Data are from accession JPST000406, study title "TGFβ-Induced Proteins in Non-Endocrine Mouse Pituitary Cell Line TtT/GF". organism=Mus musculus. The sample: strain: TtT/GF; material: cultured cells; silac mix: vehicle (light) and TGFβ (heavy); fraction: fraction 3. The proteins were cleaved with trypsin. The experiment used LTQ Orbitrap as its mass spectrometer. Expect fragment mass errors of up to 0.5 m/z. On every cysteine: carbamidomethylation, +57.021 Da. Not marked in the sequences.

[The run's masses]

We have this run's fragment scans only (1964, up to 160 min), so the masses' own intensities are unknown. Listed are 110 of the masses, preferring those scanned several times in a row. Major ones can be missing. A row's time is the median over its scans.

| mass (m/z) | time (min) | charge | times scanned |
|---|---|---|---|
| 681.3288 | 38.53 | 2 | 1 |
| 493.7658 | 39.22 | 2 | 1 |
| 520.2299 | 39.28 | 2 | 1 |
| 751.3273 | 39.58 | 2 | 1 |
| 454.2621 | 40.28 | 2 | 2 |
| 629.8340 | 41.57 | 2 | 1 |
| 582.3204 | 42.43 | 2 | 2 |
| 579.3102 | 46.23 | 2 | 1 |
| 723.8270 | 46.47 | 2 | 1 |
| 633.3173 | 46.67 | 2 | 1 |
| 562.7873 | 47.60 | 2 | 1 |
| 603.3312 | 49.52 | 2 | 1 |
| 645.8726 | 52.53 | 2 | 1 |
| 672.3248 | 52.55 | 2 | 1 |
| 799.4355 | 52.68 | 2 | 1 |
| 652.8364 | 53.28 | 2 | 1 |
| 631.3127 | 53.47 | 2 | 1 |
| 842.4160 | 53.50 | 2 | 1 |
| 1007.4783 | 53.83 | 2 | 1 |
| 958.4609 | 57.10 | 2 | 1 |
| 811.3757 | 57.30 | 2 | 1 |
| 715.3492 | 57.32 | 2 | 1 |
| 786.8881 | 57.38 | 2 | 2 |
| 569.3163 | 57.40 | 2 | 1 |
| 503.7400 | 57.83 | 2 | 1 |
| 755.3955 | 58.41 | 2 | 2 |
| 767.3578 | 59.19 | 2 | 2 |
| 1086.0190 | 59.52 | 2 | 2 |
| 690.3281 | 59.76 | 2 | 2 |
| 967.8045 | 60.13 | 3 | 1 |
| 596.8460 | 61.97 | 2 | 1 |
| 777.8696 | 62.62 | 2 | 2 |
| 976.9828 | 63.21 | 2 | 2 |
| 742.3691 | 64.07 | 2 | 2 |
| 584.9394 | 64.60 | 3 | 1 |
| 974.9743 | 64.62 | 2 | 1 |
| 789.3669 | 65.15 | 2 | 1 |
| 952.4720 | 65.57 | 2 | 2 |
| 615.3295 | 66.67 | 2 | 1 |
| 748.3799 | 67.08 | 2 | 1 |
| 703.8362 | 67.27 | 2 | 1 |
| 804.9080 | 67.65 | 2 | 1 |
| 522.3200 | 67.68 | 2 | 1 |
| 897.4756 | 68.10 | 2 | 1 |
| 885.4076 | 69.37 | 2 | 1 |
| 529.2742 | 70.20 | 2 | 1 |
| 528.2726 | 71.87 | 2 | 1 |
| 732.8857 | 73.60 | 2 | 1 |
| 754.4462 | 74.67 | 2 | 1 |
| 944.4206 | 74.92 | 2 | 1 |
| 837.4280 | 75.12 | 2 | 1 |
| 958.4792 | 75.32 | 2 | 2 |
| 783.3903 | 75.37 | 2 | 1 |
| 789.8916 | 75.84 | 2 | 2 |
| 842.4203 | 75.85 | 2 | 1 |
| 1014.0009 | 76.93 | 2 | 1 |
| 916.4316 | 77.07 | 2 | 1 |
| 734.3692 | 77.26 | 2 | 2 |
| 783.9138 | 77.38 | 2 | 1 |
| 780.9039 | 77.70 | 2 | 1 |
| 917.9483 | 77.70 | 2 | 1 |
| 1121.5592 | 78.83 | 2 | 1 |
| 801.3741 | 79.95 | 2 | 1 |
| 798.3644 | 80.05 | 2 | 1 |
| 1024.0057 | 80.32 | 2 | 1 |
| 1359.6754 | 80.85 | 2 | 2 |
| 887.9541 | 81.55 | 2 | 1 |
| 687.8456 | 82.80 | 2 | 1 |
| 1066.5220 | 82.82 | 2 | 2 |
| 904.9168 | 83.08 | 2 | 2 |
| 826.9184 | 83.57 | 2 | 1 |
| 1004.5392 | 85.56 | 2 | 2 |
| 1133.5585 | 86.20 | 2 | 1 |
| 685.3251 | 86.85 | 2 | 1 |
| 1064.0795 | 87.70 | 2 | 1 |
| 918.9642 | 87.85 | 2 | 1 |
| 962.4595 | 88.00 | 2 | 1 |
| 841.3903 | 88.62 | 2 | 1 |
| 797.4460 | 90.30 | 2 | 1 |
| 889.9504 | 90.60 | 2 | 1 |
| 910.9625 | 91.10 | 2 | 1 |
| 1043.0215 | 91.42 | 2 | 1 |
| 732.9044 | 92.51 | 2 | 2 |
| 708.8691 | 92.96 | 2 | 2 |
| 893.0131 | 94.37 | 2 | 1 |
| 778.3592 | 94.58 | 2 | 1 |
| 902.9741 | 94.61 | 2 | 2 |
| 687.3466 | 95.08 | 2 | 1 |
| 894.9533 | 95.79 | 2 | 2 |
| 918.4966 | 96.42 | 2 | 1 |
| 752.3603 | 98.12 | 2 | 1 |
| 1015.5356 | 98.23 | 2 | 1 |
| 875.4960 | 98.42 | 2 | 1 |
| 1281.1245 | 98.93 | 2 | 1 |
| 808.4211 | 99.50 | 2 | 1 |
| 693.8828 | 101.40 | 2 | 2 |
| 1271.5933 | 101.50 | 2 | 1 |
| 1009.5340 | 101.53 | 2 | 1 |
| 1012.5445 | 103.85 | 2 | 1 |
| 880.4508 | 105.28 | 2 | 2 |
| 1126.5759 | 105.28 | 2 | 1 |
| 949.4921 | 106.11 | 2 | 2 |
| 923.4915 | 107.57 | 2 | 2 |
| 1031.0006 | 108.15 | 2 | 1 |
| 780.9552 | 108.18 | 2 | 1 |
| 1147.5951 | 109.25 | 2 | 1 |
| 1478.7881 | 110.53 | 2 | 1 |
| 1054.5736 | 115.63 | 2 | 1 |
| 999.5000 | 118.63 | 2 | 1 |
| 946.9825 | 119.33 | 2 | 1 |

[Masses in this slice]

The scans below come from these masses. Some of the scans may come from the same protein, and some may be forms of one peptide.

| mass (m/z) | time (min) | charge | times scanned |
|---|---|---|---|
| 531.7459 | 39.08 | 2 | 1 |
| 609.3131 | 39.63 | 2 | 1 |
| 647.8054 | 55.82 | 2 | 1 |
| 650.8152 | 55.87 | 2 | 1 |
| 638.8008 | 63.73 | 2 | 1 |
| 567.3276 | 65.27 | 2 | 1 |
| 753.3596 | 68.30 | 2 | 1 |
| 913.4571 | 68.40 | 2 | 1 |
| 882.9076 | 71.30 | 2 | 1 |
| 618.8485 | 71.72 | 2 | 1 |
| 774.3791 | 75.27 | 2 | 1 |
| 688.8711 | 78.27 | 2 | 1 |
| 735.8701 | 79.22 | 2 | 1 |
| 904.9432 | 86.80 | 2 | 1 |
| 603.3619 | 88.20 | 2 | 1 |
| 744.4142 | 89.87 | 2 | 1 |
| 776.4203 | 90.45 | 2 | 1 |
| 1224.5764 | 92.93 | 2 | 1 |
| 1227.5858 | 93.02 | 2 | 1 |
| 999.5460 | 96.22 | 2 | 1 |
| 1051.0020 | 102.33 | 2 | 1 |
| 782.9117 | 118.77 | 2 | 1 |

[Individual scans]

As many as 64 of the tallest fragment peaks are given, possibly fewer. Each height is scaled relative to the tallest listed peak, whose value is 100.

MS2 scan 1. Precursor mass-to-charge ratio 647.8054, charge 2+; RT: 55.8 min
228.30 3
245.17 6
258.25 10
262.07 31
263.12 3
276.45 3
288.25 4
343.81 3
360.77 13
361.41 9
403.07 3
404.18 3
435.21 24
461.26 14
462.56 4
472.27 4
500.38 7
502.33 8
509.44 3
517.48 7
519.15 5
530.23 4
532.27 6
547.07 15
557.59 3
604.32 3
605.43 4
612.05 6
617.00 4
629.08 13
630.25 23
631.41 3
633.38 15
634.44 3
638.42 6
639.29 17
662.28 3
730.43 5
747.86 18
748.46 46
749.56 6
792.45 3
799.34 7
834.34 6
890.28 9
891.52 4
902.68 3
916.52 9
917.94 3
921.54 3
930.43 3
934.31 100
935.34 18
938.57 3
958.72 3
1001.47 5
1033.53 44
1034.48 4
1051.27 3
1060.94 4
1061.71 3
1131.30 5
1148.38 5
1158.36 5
Identified fragments:
ion	m/z
b2-NH3	245.17
b2	262.07
b3	361.41
y4	461.26
a4	519.15
b4-NH3	530.23
y5	532.27
b4	547.07
y6	633.38
y6 13C	634.44
b5	662.28
y7-H2O	730.43
y7	748.46
y7 13C	749.56
b7	834.34
y8-H2O	916.52
y8	934.31
y8 13C	935.34
b9-H2O	1001.47
y9	1033.53
y9 13C	1034.48
b10	1148.38
Likeliest peptide: FNVWDTAGQEK (99%)

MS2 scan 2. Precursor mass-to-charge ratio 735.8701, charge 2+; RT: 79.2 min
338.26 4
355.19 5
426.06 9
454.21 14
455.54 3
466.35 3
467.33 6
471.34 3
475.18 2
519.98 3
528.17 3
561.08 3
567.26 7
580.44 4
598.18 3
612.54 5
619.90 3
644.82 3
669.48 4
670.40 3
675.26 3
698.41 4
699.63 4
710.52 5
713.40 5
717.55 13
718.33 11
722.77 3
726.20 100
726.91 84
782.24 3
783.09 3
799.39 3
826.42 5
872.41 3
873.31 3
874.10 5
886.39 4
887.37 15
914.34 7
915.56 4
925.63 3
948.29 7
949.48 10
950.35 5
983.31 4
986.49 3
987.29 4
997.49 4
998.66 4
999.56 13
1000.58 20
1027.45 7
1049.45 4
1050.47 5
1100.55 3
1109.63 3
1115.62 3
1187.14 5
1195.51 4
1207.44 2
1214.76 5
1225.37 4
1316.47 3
Identified fragments:
ion	m/z
y3	338.26
b3-NH3	355.19
b4-NH3	454.21
y4	467.33
b4	471.34
b5-NH3	567.26
y5	580.44
y6-NH3	710.52
precursor-H2O^2+	726.91
y7	887.37
b8-H2O	986.49
y8	1000.58
b9-H2O	1115.62
y10	1214.76
Likeliest peptide: QQDVLCFLEANK[+6.0201] (99%)

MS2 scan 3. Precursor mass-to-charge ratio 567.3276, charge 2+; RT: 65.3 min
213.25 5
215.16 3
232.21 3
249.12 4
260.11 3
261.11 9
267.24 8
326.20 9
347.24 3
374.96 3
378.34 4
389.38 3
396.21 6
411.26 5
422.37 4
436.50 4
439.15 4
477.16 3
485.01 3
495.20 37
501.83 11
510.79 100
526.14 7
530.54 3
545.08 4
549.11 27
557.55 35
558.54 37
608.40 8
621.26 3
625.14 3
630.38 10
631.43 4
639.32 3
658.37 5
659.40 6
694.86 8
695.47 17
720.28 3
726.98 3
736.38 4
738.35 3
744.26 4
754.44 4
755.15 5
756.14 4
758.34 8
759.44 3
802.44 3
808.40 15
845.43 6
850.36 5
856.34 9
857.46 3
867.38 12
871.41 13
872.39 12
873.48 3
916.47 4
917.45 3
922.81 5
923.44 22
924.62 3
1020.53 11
Identified fragments:
ion	m/z
y2-H2O	249.12
y2	267.24
b3	326.20
y3	396.21
a4	411.26
b4	439.15
y4-H2O	477.16
y4	495.20
y9-H2O^2+	501.83
y9^2+	510.79
b5	526.14
precursor-H2O^2+	558.54
y5	608.40
b6-H2O	621.26
b6	639.32
y6	695.47
b7	738.35
y7	808.40
b8	867.38
y8	923.44
y8 13C	924.62
y9	1020.53
Likeliest peptide: LPDLSLVENK[+6.0201] (99%)

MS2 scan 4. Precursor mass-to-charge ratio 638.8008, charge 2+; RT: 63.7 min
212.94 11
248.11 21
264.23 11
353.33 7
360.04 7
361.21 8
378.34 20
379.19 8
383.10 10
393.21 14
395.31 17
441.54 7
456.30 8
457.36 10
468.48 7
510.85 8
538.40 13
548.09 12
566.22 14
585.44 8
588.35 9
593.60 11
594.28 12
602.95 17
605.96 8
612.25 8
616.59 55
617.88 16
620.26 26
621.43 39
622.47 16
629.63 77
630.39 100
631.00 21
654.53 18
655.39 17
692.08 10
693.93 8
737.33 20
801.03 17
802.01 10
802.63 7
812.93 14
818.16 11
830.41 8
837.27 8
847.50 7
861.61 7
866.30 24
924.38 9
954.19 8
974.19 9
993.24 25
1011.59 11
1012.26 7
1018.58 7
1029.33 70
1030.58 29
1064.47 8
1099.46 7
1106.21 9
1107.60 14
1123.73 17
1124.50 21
Identified fragments:
ion	m/z
b2	248.11
y3-H2O	361.21
a3	383.10
b3-H2O	393.21
precursor-H2O^2+	629.63
y6	737.33
y7	866.30
b8 or y8-H2O	1011.59
y8	1029.33
b9	1124.50
Likeliest peptide: SCYEDGWLIK[+6.0201] (99%)

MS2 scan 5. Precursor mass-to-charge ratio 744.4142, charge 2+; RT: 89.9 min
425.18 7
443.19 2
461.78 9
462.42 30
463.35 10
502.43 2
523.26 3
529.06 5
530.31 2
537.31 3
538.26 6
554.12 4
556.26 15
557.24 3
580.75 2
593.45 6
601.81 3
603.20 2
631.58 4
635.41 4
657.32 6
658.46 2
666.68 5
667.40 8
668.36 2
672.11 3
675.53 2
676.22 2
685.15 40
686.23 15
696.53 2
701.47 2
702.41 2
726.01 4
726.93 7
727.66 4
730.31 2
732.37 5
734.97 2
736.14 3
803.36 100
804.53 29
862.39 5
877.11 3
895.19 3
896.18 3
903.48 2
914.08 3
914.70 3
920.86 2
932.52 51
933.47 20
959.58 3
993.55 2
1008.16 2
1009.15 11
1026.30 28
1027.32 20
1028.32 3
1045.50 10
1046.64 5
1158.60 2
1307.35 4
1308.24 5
Identified fragments:
ion	m/z
b4-H2O	425.18
b4	443.19
y4	462.42
y4 13C	463.35
b5-H2O	538.26
b5	556.26
b5 13C	557.24
y5	593.45
a6	657.32
b6-H2O	667.40
b6-H2O 13C	668.36
b6	685.15
b6 13C	686.23
y7	803.36
y7 13C	804.53
y8	932.52
y8 13C	933.47
b9	1026.30
b9 13C	1027.32
y9	1045.50
y9 13C	1046.64
y10	1158.60
Likeliest peptide: EAELLEPLMPAIR[+6.0201] (99%)

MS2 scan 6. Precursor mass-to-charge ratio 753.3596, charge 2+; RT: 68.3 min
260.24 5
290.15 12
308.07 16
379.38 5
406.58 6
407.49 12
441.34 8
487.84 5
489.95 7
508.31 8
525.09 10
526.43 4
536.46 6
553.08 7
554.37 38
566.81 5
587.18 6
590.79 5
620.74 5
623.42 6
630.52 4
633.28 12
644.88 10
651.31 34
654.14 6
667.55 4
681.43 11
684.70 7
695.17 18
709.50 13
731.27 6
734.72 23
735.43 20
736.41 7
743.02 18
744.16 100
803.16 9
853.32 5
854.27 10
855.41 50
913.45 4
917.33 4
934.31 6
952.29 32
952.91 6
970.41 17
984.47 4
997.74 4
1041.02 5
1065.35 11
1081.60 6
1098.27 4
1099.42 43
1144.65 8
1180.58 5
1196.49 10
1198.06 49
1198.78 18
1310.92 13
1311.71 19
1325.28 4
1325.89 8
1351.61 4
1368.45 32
Identified fragments:
ion	m/z
b3-H2O	290.15
b3	308.07
a4	379.38
b4	407.49
y3	441.34
a5	508.31
y4	554.37
b6-H2O	633.28
b6	651.31
y11^2+	684.70
precursor-H2O^2+	744.16
y6	855.41
b8-H2O	934.31
b8	952.29
y7	970.41
b9	1065.35
y8	1099.42
y9-H2O	1180.58
b10	1196.49
y9	1198.78
y10	1311.71
y11-NH3	1351.61
y11	1368.45
Likeliest peptide: HGIVEDWDLMER[+6.0201] (99%)

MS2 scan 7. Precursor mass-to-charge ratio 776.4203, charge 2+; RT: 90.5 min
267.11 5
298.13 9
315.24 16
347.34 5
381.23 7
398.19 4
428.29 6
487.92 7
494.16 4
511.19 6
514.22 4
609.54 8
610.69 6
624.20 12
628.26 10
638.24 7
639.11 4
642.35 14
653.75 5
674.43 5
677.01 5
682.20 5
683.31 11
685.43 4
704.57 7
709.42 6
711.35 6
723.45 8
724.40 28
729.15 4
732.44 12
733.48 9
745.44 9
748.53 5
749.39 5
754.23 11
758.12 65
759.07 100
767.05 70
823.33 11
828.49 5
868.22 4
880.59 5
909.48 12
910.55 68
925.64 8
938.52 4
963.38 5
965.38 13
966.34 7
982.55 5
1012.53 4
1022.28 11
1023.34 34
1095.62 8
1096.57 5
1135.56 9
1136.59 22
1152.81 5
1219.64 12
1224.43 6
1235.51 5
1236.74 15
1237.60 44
Identified fragments:
ion	m/z
b2-NH3	298.13
b2	315.24
y3	381.23
b3-H2O	398.19
y4	494.16
b4-H2O	511.19
b5-H2O	624.20
b5	642.35
y12^2+	683.31
b6-H2O	711.35
y6	724.40
precursor-H2O^2+	767.05
y7	823.33
b7	828.49
y8	910.55
y9	1023.34
y10	1136.59
y11-H2O	1219.64
y11	1237.60
Likeliest peptide: WQTLLSVDDLVEK[+6.0201] (99%)

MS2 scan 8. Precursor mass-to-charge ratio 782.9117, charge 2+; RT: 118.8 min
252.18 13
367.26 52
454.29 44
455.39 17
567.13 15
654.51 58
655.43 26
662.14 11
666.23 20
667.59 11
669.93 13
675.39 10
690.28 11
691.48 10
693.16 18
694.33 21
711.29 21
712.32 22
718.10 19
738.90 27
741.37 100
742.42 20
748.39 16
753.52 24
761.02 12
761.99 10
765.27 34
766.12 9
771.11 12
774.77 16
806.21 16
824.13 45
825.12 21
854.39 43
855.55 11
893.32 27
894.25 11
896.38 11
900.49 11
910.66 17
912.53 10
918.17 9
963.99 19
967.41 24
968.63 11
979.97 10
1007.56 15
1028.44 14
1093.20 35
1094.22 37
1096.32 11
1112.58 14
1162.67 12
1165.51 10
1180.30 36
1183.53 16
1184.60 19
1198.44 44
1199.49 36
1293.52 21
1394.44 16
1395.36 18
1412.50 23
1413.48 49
Identified fragments:
ion	m/z
y2	252.18
y3	367.26
y4	454.29
y4 13C	455.39
y5	567.13
y6	654.51
y6 13C	655.43
b6-H2O	693.16
b6	711.29
y7	741.37
y7 13C	742.42
b7-H2O	806.21
b7	824.13
b7 13C	825.12
y8	854.39
y8 13C	855.55
b8-H2O	893.32
b8-H2O 13C	894.25
y9	967.41
y10	1096.32
y11-H2O	1165.51
y11	1183.53
b11	1198.44
b11 13C	1199.49
b13	1412.50
Likeliest peptide: SFFSEIISSISDVK[+6.0201] (99%)

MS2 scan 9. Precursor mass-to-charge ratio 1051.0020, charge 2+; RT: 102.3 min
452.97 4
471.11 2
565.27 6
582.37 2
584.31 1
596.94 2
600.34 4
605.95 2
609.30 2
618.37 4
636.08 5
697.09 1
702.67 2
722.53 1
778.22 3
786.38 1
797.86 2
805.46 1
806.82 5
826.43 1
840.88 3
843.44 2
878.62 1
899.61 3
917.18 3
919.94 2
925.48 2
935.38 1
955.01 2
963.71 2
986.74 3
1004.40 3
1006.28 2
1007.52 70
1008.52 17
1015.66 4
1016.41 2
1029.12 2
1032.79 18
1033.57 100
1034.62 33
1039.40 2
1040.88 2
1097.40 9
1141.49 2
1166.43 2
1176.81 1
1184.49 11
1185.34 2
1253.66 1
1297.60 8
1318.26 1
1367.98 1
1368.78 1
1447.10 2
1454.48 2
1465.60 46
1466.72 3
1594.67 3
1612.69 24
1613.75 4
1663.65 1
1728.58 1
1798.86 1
Identified fragments:
ion	m/z
b5-H2O	471.11
b6-H2O	618.37
b6	636.08
y6	778.22
y14^2+	806.82
b9	917.18
y7	925.48
y17-H2O^2+	955.01
b10	1004.40
y18^2+	1007.52
y9	1097.40
y10-H2O	1166.43
y10	1184.49
y10 13C	1185.34
y11	1297.60
y13	1465.60
y13 13C	1466.72
y14-H2O	1594.67
y14	1612.69
y14 13C	1613.75
Likeliest peptide: SSQSVFPALSGDFFTYADR[+6.0201] (99%)

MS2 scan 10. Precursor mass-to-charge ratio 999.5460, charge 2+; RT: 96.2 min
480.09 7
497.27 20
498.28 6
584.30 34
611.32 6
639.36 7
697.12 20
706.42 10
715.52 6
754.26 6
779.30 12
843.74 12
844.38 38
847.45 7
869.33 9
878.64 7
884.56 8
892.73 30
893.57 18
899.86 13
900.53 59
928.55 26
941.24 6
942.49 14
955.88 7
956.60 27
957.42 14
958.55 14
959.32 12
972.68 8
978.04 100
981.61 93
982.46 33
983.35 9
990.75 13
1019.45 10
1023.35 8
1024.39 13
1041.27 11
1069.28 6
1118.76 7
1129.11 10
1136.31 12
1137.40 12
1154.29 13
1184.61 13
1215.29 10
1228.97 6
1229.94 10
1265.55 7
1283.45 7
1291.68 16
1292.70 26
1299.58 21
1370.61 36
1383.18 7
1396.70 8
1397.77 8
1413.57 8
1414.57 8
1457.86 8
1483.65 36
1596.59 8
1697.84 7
Identified fragments:
ion	m/z
y4-NH3	480.09
y4 or b5-H2O	497.27
y5	584.30
b6-NH3	611.32
y6	697.12
y7	844.38
y16^2+	899.86
b9	928.55
precursor-H2O^2+	990.75
b10-H2O	1023.35
b10-NH3	1024.39
b10	1041.27
y10	1184.61
b12-H2O	1283.45
y11	1299.58
y12	1370.61
b13-H2O	1396.70
b13-NH3	1397.77
b13	1414.57
y13	1483.65
y14	1596.59
y15	1697.84
Likeliest peptide: QATTIIADNIIFLSDQTK[+6.0201] (99%)

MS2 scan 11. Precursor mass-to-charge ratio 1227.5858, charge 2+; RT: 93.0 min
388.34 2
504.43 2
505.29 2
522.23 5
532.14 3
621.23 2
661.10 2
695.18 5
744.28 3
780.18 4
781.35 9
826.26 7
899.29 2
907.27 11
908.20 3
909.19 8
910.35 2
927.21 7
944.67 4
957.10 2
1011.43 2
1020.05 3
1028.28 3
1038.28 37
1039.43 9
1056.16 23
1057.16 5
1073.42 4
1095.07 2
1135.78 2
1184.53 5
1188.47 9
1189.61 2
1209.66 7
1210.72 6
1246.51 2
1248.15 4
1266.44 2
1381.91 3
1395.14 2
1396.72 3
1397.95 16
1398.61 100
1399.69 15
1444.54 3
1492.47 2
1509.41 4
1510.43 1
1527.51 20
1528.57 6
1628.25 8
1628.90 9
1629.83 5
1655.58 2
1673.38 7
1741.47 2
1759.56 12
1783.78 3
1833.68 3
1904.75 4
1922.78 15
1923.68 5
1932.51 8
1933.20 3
Identified fragments:
ion	m/z
y4-NH3	505.29
y4	522.23
b5	532.14
y5	621.23
b6	695.18
y6	781.35
b7	826.26
b8-H2O	909.19
b8-H2O 13C	910.35
b8	927.21
y16^2+	1011.43
a9	1028.28
b9-H2O	1038.28
b9-H2O 13C	1039.43
b9	1056.16
b9 13C	1057.16
y8	1073.42
y9	1188.47
y9 13C	1189.61
b11	1266.44
y11	1398.61
y11 13C	1399.69
b13-H2O	1492.47
y12	1527.51
y12 13C	1528.57
y13	1628.90
y13 13C	1629.83
b14-H2O	1655.58
y14	1759.56
b15	1833.68
y15	1922.78
y15 13C	1923.68
b16	1932.51
Likeliest peptide: GFEVVYMTEPIDEYCVQQLK[+6.0201] (99%)

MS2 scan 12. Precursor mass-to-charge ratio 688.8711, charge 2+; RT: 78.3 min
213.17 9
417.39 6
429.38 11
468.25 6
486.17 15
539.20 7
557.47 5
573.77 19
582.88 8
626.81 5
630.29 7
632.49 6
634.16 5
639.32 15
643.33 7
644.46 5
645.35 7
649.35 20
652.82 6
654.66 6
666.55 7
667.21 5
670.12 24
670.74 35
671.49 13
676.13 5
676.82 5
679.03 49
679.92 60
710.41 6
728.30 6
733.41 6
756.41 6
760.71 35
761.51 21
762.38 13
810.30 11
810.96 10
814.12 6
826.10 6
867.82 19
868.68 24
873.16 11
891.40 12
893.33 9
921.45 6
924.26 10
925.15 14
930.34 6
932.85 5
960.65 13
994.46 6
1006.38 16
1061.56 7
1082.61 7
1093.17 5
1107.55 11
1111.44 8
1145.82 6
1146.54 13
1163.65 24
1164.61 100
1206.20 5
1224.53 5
Identified fragments:
ion	m/z
b2	213.17
y3	429.38
b5 or y4	486.17
y10-H2O^2+	573.77
y10^2+	582.88
y11^2+	639.32
y5	649.35
precursor-H2O^2+	679.92
b7-H2O	710.41
b7	728.30
y6	762.38
y7 or b8	891.40
b9-H2O	930.34
y8	1006.38
y9	1107.55
b10	1111.44
y10-H2O	1146.54
y10	1164.61
b11	1224.53
Likeliest peptide: VLGTDELYGYLK[+6.0201] (99%)

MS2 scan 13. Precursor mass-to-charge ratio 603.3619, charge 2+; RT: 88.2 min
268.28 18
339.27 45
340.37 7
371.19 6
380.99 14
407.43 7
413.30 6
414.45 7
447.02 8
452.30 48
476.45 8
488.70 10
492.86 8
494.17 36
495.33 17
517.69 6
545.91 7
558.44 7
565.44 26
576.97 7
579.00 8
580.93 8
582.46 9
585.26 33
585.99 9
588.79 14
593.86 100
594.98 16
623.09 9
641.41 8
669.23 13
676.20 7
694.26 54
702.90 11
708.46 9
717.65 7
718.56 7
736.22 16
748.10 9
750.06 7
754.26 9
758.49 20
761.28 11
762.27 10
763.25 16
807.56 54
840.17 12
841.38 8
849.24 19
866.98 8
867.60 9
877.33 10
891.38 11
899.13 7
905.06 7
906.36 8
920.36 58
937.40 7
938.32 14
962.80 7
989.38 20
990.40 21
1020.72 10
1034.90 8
Identified fragments:
ion	m/z
y2	268.28
y3	339.27
a4	371.19
y4	452.30
y5	565.44
precursor-H2O^2+	593.86
b6	641.41
y6	694.26
y7	807.56
b8	867.60
y8	920.36
Likeliest peptide: EGVIIEILASR[+6.0201] (99%)

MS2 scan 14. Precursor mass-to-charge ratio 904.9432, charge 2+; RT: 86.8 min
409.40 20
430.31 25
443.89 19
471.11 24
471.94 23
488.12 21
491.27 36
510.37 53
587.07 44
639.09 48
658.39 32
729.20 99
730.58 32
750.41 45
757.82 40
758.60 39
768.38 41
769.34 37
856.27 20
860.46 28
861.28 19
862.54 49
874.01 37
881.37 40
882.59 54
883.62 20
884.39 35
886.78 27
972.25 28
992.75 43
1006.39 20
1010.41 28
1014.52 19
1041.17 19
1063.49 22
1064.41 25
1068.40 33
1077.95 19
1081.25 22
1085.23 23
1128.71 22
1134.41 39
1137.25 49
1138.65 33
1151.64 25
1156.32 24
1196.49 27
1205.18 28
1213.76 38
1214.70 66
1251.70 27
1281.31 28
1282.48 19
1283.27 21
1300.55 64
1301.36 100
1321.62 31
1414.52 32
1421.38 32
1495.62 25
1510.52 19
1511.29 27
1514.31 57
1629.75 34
Identified fragments:
ion	m/z
y3	409.40
b4-H2O	491.27
y4	510.37
y5	639.09
y13^2+	757.82
y6	768.38
y7	881.37
y9	1156.32
y10-NH3	1196.49
y10	1213.76
y11	1300.55
b13-H2O	1495.62
Likeliest peptide: YMTISGFQIEETIDR[+6.0201] (99%)

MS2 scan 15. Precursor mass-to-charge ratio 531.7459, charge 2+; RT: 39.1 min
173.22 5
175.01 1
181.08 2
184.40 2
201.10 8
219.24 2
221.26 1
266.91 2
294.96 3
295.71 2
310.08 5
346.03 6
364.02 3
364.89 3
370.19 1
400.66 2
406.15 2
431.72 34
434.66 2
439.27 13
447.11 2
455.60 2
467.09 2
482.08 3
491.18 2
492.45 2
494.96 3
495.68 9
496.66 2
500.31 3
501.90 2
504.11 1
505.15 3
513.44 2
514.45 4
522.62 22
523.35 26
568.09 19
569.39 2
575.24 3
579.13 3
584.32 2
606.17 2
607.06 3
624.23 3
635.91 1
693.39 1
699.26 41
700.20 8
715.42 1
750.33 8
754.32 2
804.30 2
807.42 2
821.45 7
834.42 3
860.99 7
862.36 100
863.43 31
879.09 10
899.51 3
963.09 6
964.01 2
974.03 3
Identified fragments:
ion	m/z
a2	173.22
y1	181.08
b2	201.10
y2	310.08
b3-H2O	346.03
b3	364.02
y6^2+	431.72
y3	439.27
precursor-H2O^2+	522.62
y4	568.09
b5	624.23
y5	699.26
y5 13C	700.20
y6	862.36
y6 13C	863.43
Likeliest peptide: VTYMEEER[+6.0201] (99%)

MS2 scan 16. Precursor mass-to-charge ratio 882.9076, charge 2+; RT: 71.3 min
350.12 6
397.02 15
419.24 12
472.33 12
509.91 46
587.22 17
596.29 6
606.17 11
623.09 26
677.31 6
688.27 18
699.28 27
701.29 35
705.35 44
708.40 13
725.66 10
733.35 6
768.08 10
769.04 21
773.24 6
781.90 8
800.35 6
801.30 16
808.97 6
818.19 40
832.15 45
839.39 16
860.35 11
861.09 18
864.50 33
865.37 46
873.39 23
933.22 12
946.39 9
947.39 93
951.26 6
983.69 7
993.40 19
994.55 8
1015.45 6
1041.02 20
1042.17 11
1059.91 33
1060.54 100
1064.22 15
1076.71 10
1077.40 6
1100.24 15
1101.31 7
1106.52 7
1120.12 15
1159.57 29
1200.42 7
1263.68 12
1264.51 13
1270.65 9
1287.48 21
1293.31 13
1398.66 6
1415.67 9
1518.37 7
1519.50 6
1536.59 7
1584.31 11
Identified fragments:
ion	m/z
b2	350.12
y3	472.33
y4	587.22
b4	606.17
a5	677.31
b5-NH3	688.27
y11-H2O^2+	699.28
y5	701.29
b5	705.35
y11^2+	708.40
b6-H2O	800.35
y12^2+ or b6-NH3	801.30
b6	818.19
y6	832.15
y7	947.39
y8	1060.54
y9	1159.57
y10	1287.48
y11-NH3	1398.66
y11	1415.67
Likeliest peptide: YWQQVIDMNDYQR[+6.0201] (99%)

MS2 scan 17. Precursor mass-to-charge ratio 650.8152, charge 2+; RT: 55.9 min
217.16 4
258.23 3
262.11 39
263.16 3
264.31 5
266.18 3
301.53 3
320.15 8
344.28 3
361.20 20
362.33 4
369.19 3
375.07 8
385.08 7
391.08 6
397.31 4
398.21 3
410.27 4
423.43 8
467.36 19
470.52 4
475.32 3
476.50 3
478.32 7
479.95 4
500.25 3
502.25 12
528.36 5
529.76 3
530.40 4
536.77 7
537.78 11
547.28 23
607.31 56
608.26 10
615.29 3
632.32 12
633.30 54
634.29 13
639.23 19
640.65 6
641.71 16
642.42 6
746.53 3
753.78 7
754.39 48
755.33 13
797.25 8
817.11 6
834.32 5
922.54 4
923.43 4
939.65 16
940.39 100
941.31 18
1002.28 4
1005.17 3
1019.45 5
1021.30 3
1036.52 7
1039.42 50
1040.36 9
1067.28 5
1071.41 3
Against scan 1, this peptide measures about 6.02 Da heavier. Shared peaks include scan 1's b2, b3, b4 and b7. Moved by the same mass: scan 1's y4 to 467.36, y6 to 639.23, y7 to 754.39, y8 to 940.39, y9 to 1039.42.
Identified fragments:
ion	m/z
b2	262.11
y6^2+	320.15
b3-NH3	344.28
b3	361.20
b3 13C	362.33
y3	410.27
y4	467.36
b4	547.28
y6	639.23
precursor-H2O^2+	641.71
y7	754.39
y7 13C	755.33
b7	834.32
y8	940.39
y8 13C	941.31
b9	1019.45
y9	1039.42
y9 13C	1040.36
Likeliest peptide: FNVWDTAGQEK[+6.0201] (99%)

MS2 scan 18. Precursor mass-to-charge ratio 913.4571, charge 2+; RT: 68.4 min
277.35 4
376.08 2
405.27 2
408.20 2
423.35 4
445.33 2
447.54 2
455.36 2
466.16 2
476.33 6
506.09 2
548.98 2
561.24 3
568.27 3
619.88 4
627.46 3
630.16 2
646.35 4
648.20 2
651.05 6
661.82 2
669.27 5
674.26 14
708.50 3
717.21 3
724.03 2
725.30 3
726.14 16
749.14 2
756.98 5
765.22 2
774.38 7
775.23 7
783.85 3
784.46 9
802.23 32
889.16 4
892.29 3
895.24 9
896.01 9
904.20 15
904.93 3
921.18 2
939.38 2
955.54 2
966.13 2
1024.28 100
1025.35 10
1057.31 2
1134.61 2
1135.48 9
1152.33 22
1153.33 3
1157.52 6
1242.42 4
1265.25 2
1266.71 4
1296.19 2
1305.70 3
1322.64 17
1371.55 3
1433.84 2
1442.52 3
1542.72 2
Identified fragments:
ion	m/z
b3	376.08
b5	561.24
a6	646.35
b6	674.26
y13^2+	726.14
a7	774.38
b7-H2O	784.46
b7	802.23
precursor-H2O^2+	904.20
y9	1024.28
y9 13C	1025.35
y10-NH3	1135.48
y10	1152.33
y10 13C	1153.33
y12	1322.64
b13-NH3	1442.52
b14-H2O	1542.72
Likeliest peptide: FEVQGLQPNGEEMTLK[+6.0201] (90%)

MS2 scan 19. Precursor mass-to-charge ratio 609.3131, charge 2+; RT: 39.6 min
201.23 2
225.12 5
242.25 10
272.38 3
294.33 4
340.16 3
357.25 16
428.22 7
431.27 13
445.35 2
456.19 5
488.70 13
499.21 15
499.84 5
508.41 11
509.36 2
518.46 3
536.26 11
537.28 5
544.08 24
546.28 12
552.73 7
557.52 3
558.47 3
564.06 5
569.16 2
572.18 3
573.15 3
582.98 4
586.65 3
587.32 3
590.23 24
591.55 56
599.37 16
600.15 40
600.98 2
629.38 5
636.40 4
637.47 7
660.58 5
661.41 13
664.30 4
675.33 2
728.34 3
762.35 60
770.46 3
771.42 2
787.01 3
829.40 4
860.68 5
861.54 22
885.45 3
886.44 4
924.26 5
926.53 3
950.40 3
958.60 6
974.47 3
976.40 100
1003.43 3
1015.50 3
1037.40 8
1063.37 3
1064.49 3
Identified fragments:
ion	m/z
b2-NH3	225.12
b2	242.25
y2	294.33
b3-NH3	340.16
b3	357.25
a4	428.22
y3	431.27
b4	456.19
y8^2+	488.70
y4	546.28
precursor-H2O^2+	600.15
y5	661.41
y6	762.35
y7	861.54
b8	924.26
y8-H2O	958.60
y8	976.40
b9	1037.40
Likeliest peptide: LQDVTDDHIR[+6.0201] (99%)

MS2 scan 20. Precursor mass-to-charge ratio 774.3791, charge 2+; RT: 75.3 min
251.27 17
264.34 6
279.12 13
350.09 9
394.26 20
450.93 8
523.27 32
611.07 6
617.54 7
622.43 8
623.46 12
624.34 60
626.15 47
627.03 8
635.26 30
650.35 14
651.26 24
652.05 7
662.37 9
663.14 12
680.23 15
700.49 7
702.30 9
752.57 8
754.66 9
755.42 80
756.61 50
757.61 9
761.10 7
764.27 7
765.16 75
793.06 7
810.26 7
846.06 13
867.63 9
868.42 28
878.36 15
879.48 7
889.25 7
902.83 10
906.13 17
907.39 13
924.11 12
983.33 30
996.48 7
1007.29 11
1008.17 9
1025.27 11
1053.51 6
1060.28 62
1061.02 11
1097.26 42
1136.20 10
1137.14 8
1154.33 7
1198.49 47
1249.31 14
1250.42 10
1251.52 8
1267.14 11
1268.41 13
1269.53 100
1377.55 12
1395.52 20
Identified fragments:
ion	m/z
b2	279.12
b3	350.09
y3	394.26
b4	450.93
y4	523.27
y5	624.34
y11^2+	635.26
b6-NH3	663.14
b6	680.23
y6	755.42
y6 13C	756.61
precursor-H2O^2+	765.16
b7	793.06
y7	868.42
b8-NH3	907.39
b8	924.11
y8	983.33
b9-H2O	1007.29
b9-H2O 13C	1008.17
b9	1025.27
y9	1097.26
b10	1154.33
y10	1198.49
y11	1269.53
b12-H2O	1377.55
b12	1395.52
Likeliest peptide: FMATNDLMTELQK[+6.0201] (99%)

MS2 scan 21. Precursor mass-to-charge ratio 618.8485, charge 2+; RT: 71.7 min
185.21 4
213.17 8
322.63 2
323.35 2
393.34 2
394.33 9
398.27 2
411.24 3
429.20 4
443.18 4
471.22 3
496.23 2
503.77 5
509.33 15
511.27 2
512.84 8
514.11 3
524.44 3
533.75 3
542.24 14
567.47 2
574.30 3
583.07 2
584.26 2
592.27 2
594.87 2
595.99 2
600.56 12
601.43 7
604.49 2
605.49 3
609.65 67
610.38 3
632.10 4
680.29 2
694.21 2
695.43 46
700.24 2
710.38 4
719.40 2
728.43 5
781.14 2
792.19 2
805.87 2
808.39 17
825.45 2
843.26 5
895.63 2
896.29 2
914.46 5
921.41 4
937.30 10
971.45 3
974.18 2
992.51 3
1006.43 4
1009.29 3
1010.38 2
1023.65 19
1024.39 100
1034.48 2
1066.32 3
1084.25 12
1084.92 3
Identified fragments:
ion	m/z
a2	185.21
b2	213.17
y4	394.33
b4-H2O	411.24
b4	429.20
y5	509.33
y9^2+	512.84
b5	542.24
precursor-H2O^2+	609.65
y6	695.43
b6-H2O	710.38
b6	728.43
y7	808.39
b7-H2O	825.45
b7	843.26
b8	914.46
y8	937.30
b9	971.45
y9-H2O	1006.43
y9	1024.39
b10	1084.25
Likeliest peptide: LVSELWDAGIK[+6.0201] (99%)

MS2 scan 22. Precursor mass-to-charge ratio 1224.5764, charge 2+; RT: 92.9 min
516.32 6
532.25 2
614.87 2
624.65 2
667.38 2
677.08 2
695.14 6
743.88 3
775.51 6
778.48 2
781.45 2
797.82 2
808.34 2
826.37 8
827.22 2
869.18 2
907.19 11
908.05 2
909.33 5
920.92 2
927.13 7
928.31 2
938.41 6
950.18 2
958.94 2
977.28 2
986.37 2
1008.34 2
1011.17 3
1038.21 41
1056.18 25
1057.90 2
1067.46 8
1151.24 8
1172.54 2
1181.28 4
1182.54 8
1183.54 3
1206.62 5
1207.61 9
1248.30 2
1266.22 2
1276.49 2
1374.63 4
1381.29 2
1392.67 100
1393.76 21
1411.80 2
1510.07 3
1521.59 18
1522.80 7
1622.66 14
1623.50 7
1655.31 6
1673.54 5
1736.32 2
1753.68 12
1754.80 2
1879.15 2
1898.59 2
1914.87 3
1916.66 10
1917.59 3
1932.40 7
Against scan 11, the neutral mass is about 6.02 Da lighter. Shared peaks include scan 11's b6, b7, b8 and b9. Moved by the same mass: that scan's y4 to 516.32, y6 to 775.51, y8 to 1067.46, y9 to 1182.54, y11 to 1392.67.
Identified fragments:
ion	m/z
y4	516.32
a6	667.38
b6	695.14
y6	775.51
b7	826.37
b7 13C	827.22
b8-H2O	909.33
b8	927.13
b8 13C	928.31
y7	938.41
y16^2+	1008.34
b9-H2O	1038.21
b9	1056.18
y8	1067.46
y9	1182.54
y9 13C	1183.54
b11-H2O	1248.30
y11-H2O	1374.63
y11	1392.67
y11 13C	1393.76
y12	1521.59
y13	1622.66
y13 13C	1623.50
b14	1673.54
y14	1753.68
y14 13C	1754.80
b16-H2O	1914.87
y15	1916.66
y15 13C	1917.59
Likeliest peptide: GFEVVYMTEPIDEYCVQQLK (99%)

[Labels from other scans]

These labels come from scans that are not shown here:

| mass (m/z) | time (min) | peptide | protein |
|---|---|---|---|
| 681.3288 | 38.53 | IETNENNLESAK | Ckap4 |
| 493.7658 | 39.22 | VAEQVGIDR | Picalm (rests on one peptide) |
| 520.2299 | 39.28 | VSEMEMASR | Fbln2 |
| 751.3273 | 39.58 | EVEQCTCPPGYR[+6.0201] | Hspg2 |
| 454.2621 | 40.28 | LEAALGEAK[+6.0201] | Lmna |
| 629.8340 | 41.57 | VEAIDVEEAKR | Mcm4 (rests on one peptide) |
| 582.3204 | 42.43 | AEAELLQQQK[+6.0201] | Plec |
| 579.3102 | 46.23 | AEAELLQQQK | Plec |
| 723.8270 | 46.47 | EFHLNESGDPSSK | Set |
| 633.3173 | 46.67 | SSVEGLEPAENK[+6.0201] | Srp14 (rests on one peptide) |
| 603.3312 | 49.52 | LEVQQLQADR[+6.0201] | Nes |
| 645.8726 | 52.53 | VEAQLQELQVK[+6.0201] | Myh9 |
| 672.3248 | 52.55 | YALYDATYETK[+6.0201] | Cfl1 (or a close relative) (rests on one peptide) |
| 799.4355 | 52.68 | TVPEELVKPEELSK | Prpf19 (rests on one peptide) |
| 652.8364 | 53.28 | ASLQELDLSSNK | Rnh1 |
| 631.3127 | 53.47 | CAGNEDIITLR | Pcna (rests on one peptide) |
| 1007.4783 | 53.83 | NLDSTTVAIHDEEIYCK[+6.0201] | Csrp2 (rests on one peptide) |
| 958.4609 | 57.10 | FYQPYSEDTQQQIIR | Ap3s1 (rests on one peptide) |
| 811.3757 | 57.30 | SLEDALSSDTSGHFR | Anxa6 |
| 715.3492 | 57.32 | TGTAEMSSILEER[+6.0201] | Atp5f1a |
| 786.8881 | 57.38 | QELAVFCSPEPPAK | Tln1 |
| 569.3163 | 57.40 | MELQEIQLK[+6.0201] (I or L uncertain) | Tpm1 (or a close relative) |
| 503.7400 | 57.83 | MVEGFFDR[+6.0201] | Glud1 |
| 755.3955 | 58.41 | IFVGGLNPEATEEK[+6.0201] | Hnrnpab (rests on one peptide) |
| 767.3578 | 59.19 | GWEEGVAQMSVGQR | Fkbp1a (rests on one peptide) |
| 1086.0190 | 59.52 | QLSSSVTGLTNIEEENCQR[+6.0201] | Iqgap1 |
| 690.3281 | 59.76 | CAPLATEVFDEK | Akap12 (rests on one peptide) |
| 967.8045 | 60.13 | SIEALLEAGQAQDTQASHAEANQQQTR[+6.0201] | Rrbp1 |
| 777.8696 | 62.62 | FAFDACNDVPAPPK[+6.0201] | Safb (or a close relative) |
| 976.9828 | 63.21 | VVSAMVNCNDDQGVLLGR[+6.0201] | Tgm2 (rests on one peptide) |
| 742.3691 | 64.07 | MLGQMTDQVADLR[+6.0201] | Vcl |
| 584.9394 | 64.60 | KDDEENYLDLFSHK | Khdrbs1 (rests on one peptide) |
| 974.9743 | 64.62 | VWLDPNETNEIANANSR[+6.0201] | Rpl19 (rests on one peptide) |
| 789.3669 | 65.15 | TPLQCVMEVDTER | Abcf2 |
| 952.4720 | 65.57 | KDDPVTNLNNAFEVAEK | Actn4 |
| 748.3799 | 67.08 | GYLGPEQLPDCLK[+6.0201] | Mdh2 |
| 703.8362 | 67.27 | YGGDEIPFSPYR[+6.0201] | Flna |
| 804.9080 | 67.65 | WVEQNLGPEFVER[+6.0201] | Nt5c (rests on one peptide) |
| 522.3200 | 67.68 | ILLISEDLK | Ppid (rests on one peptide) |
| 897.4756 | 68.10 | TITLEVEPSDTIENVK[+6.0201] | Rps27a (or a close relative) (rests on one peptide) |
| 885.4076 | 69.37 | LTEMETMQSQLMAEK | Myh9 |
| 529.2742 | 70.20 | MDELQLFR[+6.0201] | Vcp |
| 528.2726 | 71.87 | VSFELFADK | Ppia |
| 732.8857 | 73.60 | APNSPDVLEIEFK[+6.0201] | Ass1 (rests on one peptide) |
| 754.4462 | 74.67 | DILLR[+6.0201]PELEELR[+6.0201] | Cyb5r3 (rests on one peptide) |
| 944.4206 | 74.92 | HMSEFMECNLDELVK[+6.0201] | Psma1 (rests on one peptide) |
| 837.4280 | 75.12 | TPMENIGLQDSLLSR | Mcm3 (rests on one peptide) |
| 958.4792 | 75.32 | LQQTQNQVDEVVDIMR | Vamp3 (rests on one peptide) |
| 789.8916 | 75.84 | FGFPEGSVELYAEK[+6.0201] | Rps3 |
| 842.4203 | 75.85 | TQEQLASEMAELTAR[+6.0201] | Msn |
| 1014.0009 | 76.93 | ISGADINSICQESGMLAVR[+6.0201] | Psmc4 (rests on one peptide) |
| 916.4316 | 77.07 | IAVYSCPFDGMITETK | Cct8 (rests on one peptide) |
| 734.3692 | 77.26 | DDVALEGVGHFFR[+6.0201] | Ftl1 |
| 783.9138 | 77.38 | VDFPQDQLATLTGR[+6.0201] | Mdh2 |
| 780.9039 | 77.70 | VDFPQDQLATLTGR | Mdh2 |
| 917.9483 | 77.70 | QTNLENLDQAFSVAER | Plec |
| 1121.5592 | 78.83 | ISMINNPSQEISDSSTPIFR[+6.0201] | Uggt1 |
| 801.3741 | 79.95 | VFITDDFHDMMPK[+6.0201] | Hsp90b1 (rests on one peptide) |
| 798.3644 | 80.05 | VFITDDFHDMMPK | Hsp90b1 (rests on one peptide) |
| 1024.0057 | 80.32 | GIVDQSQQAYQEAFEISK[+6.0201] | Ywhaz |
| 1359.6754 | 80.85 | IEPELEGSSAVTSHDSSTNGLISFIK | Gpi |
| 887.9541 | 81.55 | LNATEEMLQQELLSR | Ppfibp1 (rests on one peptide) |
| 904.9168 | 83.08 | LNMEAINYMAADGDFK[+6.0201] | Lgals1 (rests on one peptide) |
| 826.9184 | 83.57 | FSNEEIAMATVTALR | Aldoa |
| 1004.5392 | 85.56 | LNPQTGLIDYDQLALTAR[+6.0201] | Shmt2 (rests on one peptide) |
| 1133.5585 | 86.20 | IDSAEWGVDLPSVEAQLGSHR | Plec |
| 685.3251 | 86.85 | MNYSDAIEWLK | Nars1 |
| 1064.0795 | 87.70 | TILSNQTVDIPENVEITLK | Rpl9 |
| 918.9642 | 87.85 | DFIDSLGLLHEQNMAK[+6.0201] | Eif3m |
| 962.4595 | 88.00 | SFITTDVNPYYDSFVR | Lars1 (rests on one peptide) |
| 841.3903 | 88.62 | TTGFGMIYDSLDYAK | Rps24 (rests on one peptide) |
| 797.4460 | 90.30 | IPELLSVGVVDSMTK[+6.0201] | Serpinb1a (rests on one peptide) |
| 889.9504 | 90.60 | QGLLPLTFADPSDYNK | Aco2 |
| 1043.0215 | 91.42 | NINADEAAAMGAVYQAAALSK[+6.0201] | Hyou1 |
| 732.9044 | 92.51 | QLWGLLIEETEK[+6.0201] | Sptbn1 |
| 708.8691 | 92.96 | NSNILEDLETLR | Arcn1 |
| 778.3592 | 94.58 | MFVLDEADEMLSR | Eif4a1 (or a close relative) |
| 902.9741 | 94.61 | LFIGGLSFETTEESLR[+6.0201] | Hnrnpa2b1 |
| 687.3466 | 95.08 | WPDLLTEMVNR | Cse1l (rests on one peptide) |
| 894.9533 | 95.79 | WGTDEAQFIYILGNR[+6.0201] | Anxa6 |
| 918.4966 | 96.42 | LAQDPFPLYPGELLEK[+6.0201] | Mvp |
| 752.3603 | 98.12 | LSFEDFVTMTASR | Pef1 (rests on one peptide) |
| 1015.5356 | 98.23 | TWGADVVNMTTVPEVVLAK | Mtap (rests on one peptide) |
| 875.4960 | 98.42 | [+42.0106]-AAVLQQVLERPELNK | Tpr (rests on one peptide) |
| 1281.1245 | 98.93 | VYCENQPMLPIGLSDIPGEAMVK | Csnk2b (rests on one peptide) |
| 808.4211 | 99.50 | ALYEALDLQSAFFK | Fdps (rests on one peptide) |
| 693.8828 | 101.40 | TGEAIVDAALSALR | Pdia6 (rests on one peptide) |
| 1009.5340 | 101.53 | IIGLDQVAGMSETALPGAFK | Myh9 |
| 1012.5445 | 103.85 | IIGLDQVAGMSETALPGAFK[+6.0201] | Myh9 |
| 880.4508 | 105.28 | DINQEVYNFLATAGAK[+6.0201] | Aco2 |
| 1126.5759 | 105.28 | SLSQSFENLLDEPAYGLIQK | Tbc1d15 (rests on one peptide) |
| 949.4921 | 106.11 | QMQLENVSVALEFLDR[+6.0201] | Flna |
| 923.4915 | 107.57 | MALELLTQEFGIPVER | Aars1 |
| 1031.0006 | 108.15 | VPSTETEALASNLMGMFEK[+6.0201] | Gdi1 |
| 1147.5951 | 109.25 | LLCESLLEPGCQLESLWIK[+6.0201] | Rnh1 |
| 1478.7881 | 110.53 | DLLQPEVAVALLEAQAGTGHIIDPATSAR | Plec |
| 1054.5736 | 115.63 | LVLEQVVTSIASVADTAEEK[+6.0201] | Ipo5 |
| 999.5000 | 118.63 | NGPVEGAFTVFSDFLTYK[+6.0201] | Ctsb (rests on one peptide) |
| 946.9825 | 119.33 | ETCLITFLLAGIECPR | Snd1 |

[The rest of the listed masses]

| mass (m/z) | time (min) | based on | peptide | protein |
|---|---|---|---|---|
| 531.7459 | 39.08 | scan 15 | VTYMEEER[+6.0201] | Hspa4 |
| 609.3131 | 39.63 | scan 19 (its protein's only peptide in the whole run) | LQDVTDDHIR[+6.0201] | Blvrb (rests on one peptide) |
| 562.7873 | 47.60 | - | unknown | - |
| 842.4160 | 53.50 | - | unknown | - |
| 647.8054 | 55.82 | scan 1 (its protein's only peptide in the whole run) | FNVWDTAGQEK | Rasl2-9 (or a close relative) (rests on one peptide) |
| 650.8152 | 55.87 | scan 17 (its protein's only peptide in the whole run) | FNVWDTAGQEK[+6.0201] | Rasl2-9 (or a close relative) (rests on one peptide) |
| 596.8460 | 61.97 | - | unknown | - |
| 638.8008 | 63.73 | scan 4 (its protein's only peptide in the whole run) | SCYEDGWLIK[+6.0201] | Gcsh (rests on one peptide) |
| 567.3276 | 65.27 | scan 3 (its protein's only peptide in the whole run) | LPDLSLVENK[+6.0201] | Prrc2c (rests on one peptide) |
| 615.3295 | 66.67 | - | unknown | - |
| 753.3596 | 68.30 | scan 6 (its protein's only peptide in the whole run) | HGIVEDWDLMER[+6.0201] | Actr3 (or a close relative) (rests on one peptide) |
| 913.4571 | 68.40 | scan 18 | FEVQGLQPNGEEMTLK[+6.0201] | Uba1 |
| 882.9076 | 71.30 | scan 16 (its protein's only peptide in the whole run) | YWQQVIDMNDYQR[+6.0201] | Ugdh (rests on one peptide) |
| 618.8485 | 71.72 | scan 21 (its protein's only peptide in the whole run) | LVSELWDAGIK[+6.0201] | Hars1 (rests on one peptide) |
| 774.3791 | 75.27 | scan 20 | FMATNDLMTELQK[+6.0201] | Cand1 |
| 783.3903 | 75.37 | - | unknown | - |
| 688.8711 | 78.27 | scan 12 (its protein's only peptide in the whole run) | VLGTDELYGYLK[+6.0201] | Csnk2a2 (rests on one peptide) |
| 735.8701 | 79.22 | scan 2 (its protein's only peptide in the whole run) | QQDVLCFLEANK[+6.0201] | Sh3bgrl (rests on one peptide) |
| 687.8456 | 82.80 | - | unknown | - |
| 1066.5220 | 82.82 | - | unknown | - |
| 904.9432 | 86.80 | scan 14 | YMTISGFQIEETIDR[+6.0201] | Anxa5 |
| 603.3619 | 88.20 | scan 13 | EGVIIEILASR[+6.0201] | Anxa8 |
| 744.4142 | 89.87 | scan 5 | EAELLEPLMPAIR[+6.0201] | Copb1 |
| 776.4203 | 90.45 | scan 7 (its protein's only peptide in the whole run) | WQTLLSVDDLVEK[+6.0201] | Gns (rests on one peptide) |
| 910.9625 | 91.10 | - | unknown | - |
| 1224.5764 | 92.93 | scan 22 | GFEVVYMTEPIDEYCVQQLK | Hsp90ab1 |
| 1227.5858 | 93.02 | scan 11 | GFEVVYMTEPIDEYCVQQLK[+6.0201] | Hsp90ab1 |
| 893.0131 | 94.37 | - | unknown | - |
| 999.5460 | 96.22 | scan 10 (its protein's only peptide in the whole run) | QATTIIADNIIFLSDQTK[+6.0201] | Ssbp1 (rests on one peptide) |
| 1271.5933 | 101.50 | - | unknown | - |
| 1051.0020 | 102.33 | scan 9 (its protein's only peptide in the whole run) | SSQSVFPALSGDFFTYADR[+6.0201] | Man2a1 (rests on one peptide) |
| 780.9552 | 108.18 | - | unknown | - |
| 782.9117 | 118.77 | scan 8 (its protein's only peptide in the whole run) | SFFSEIISSISDVK[+6.0201] | Ppp2r2a (or a close relative) (rests on one peptide) |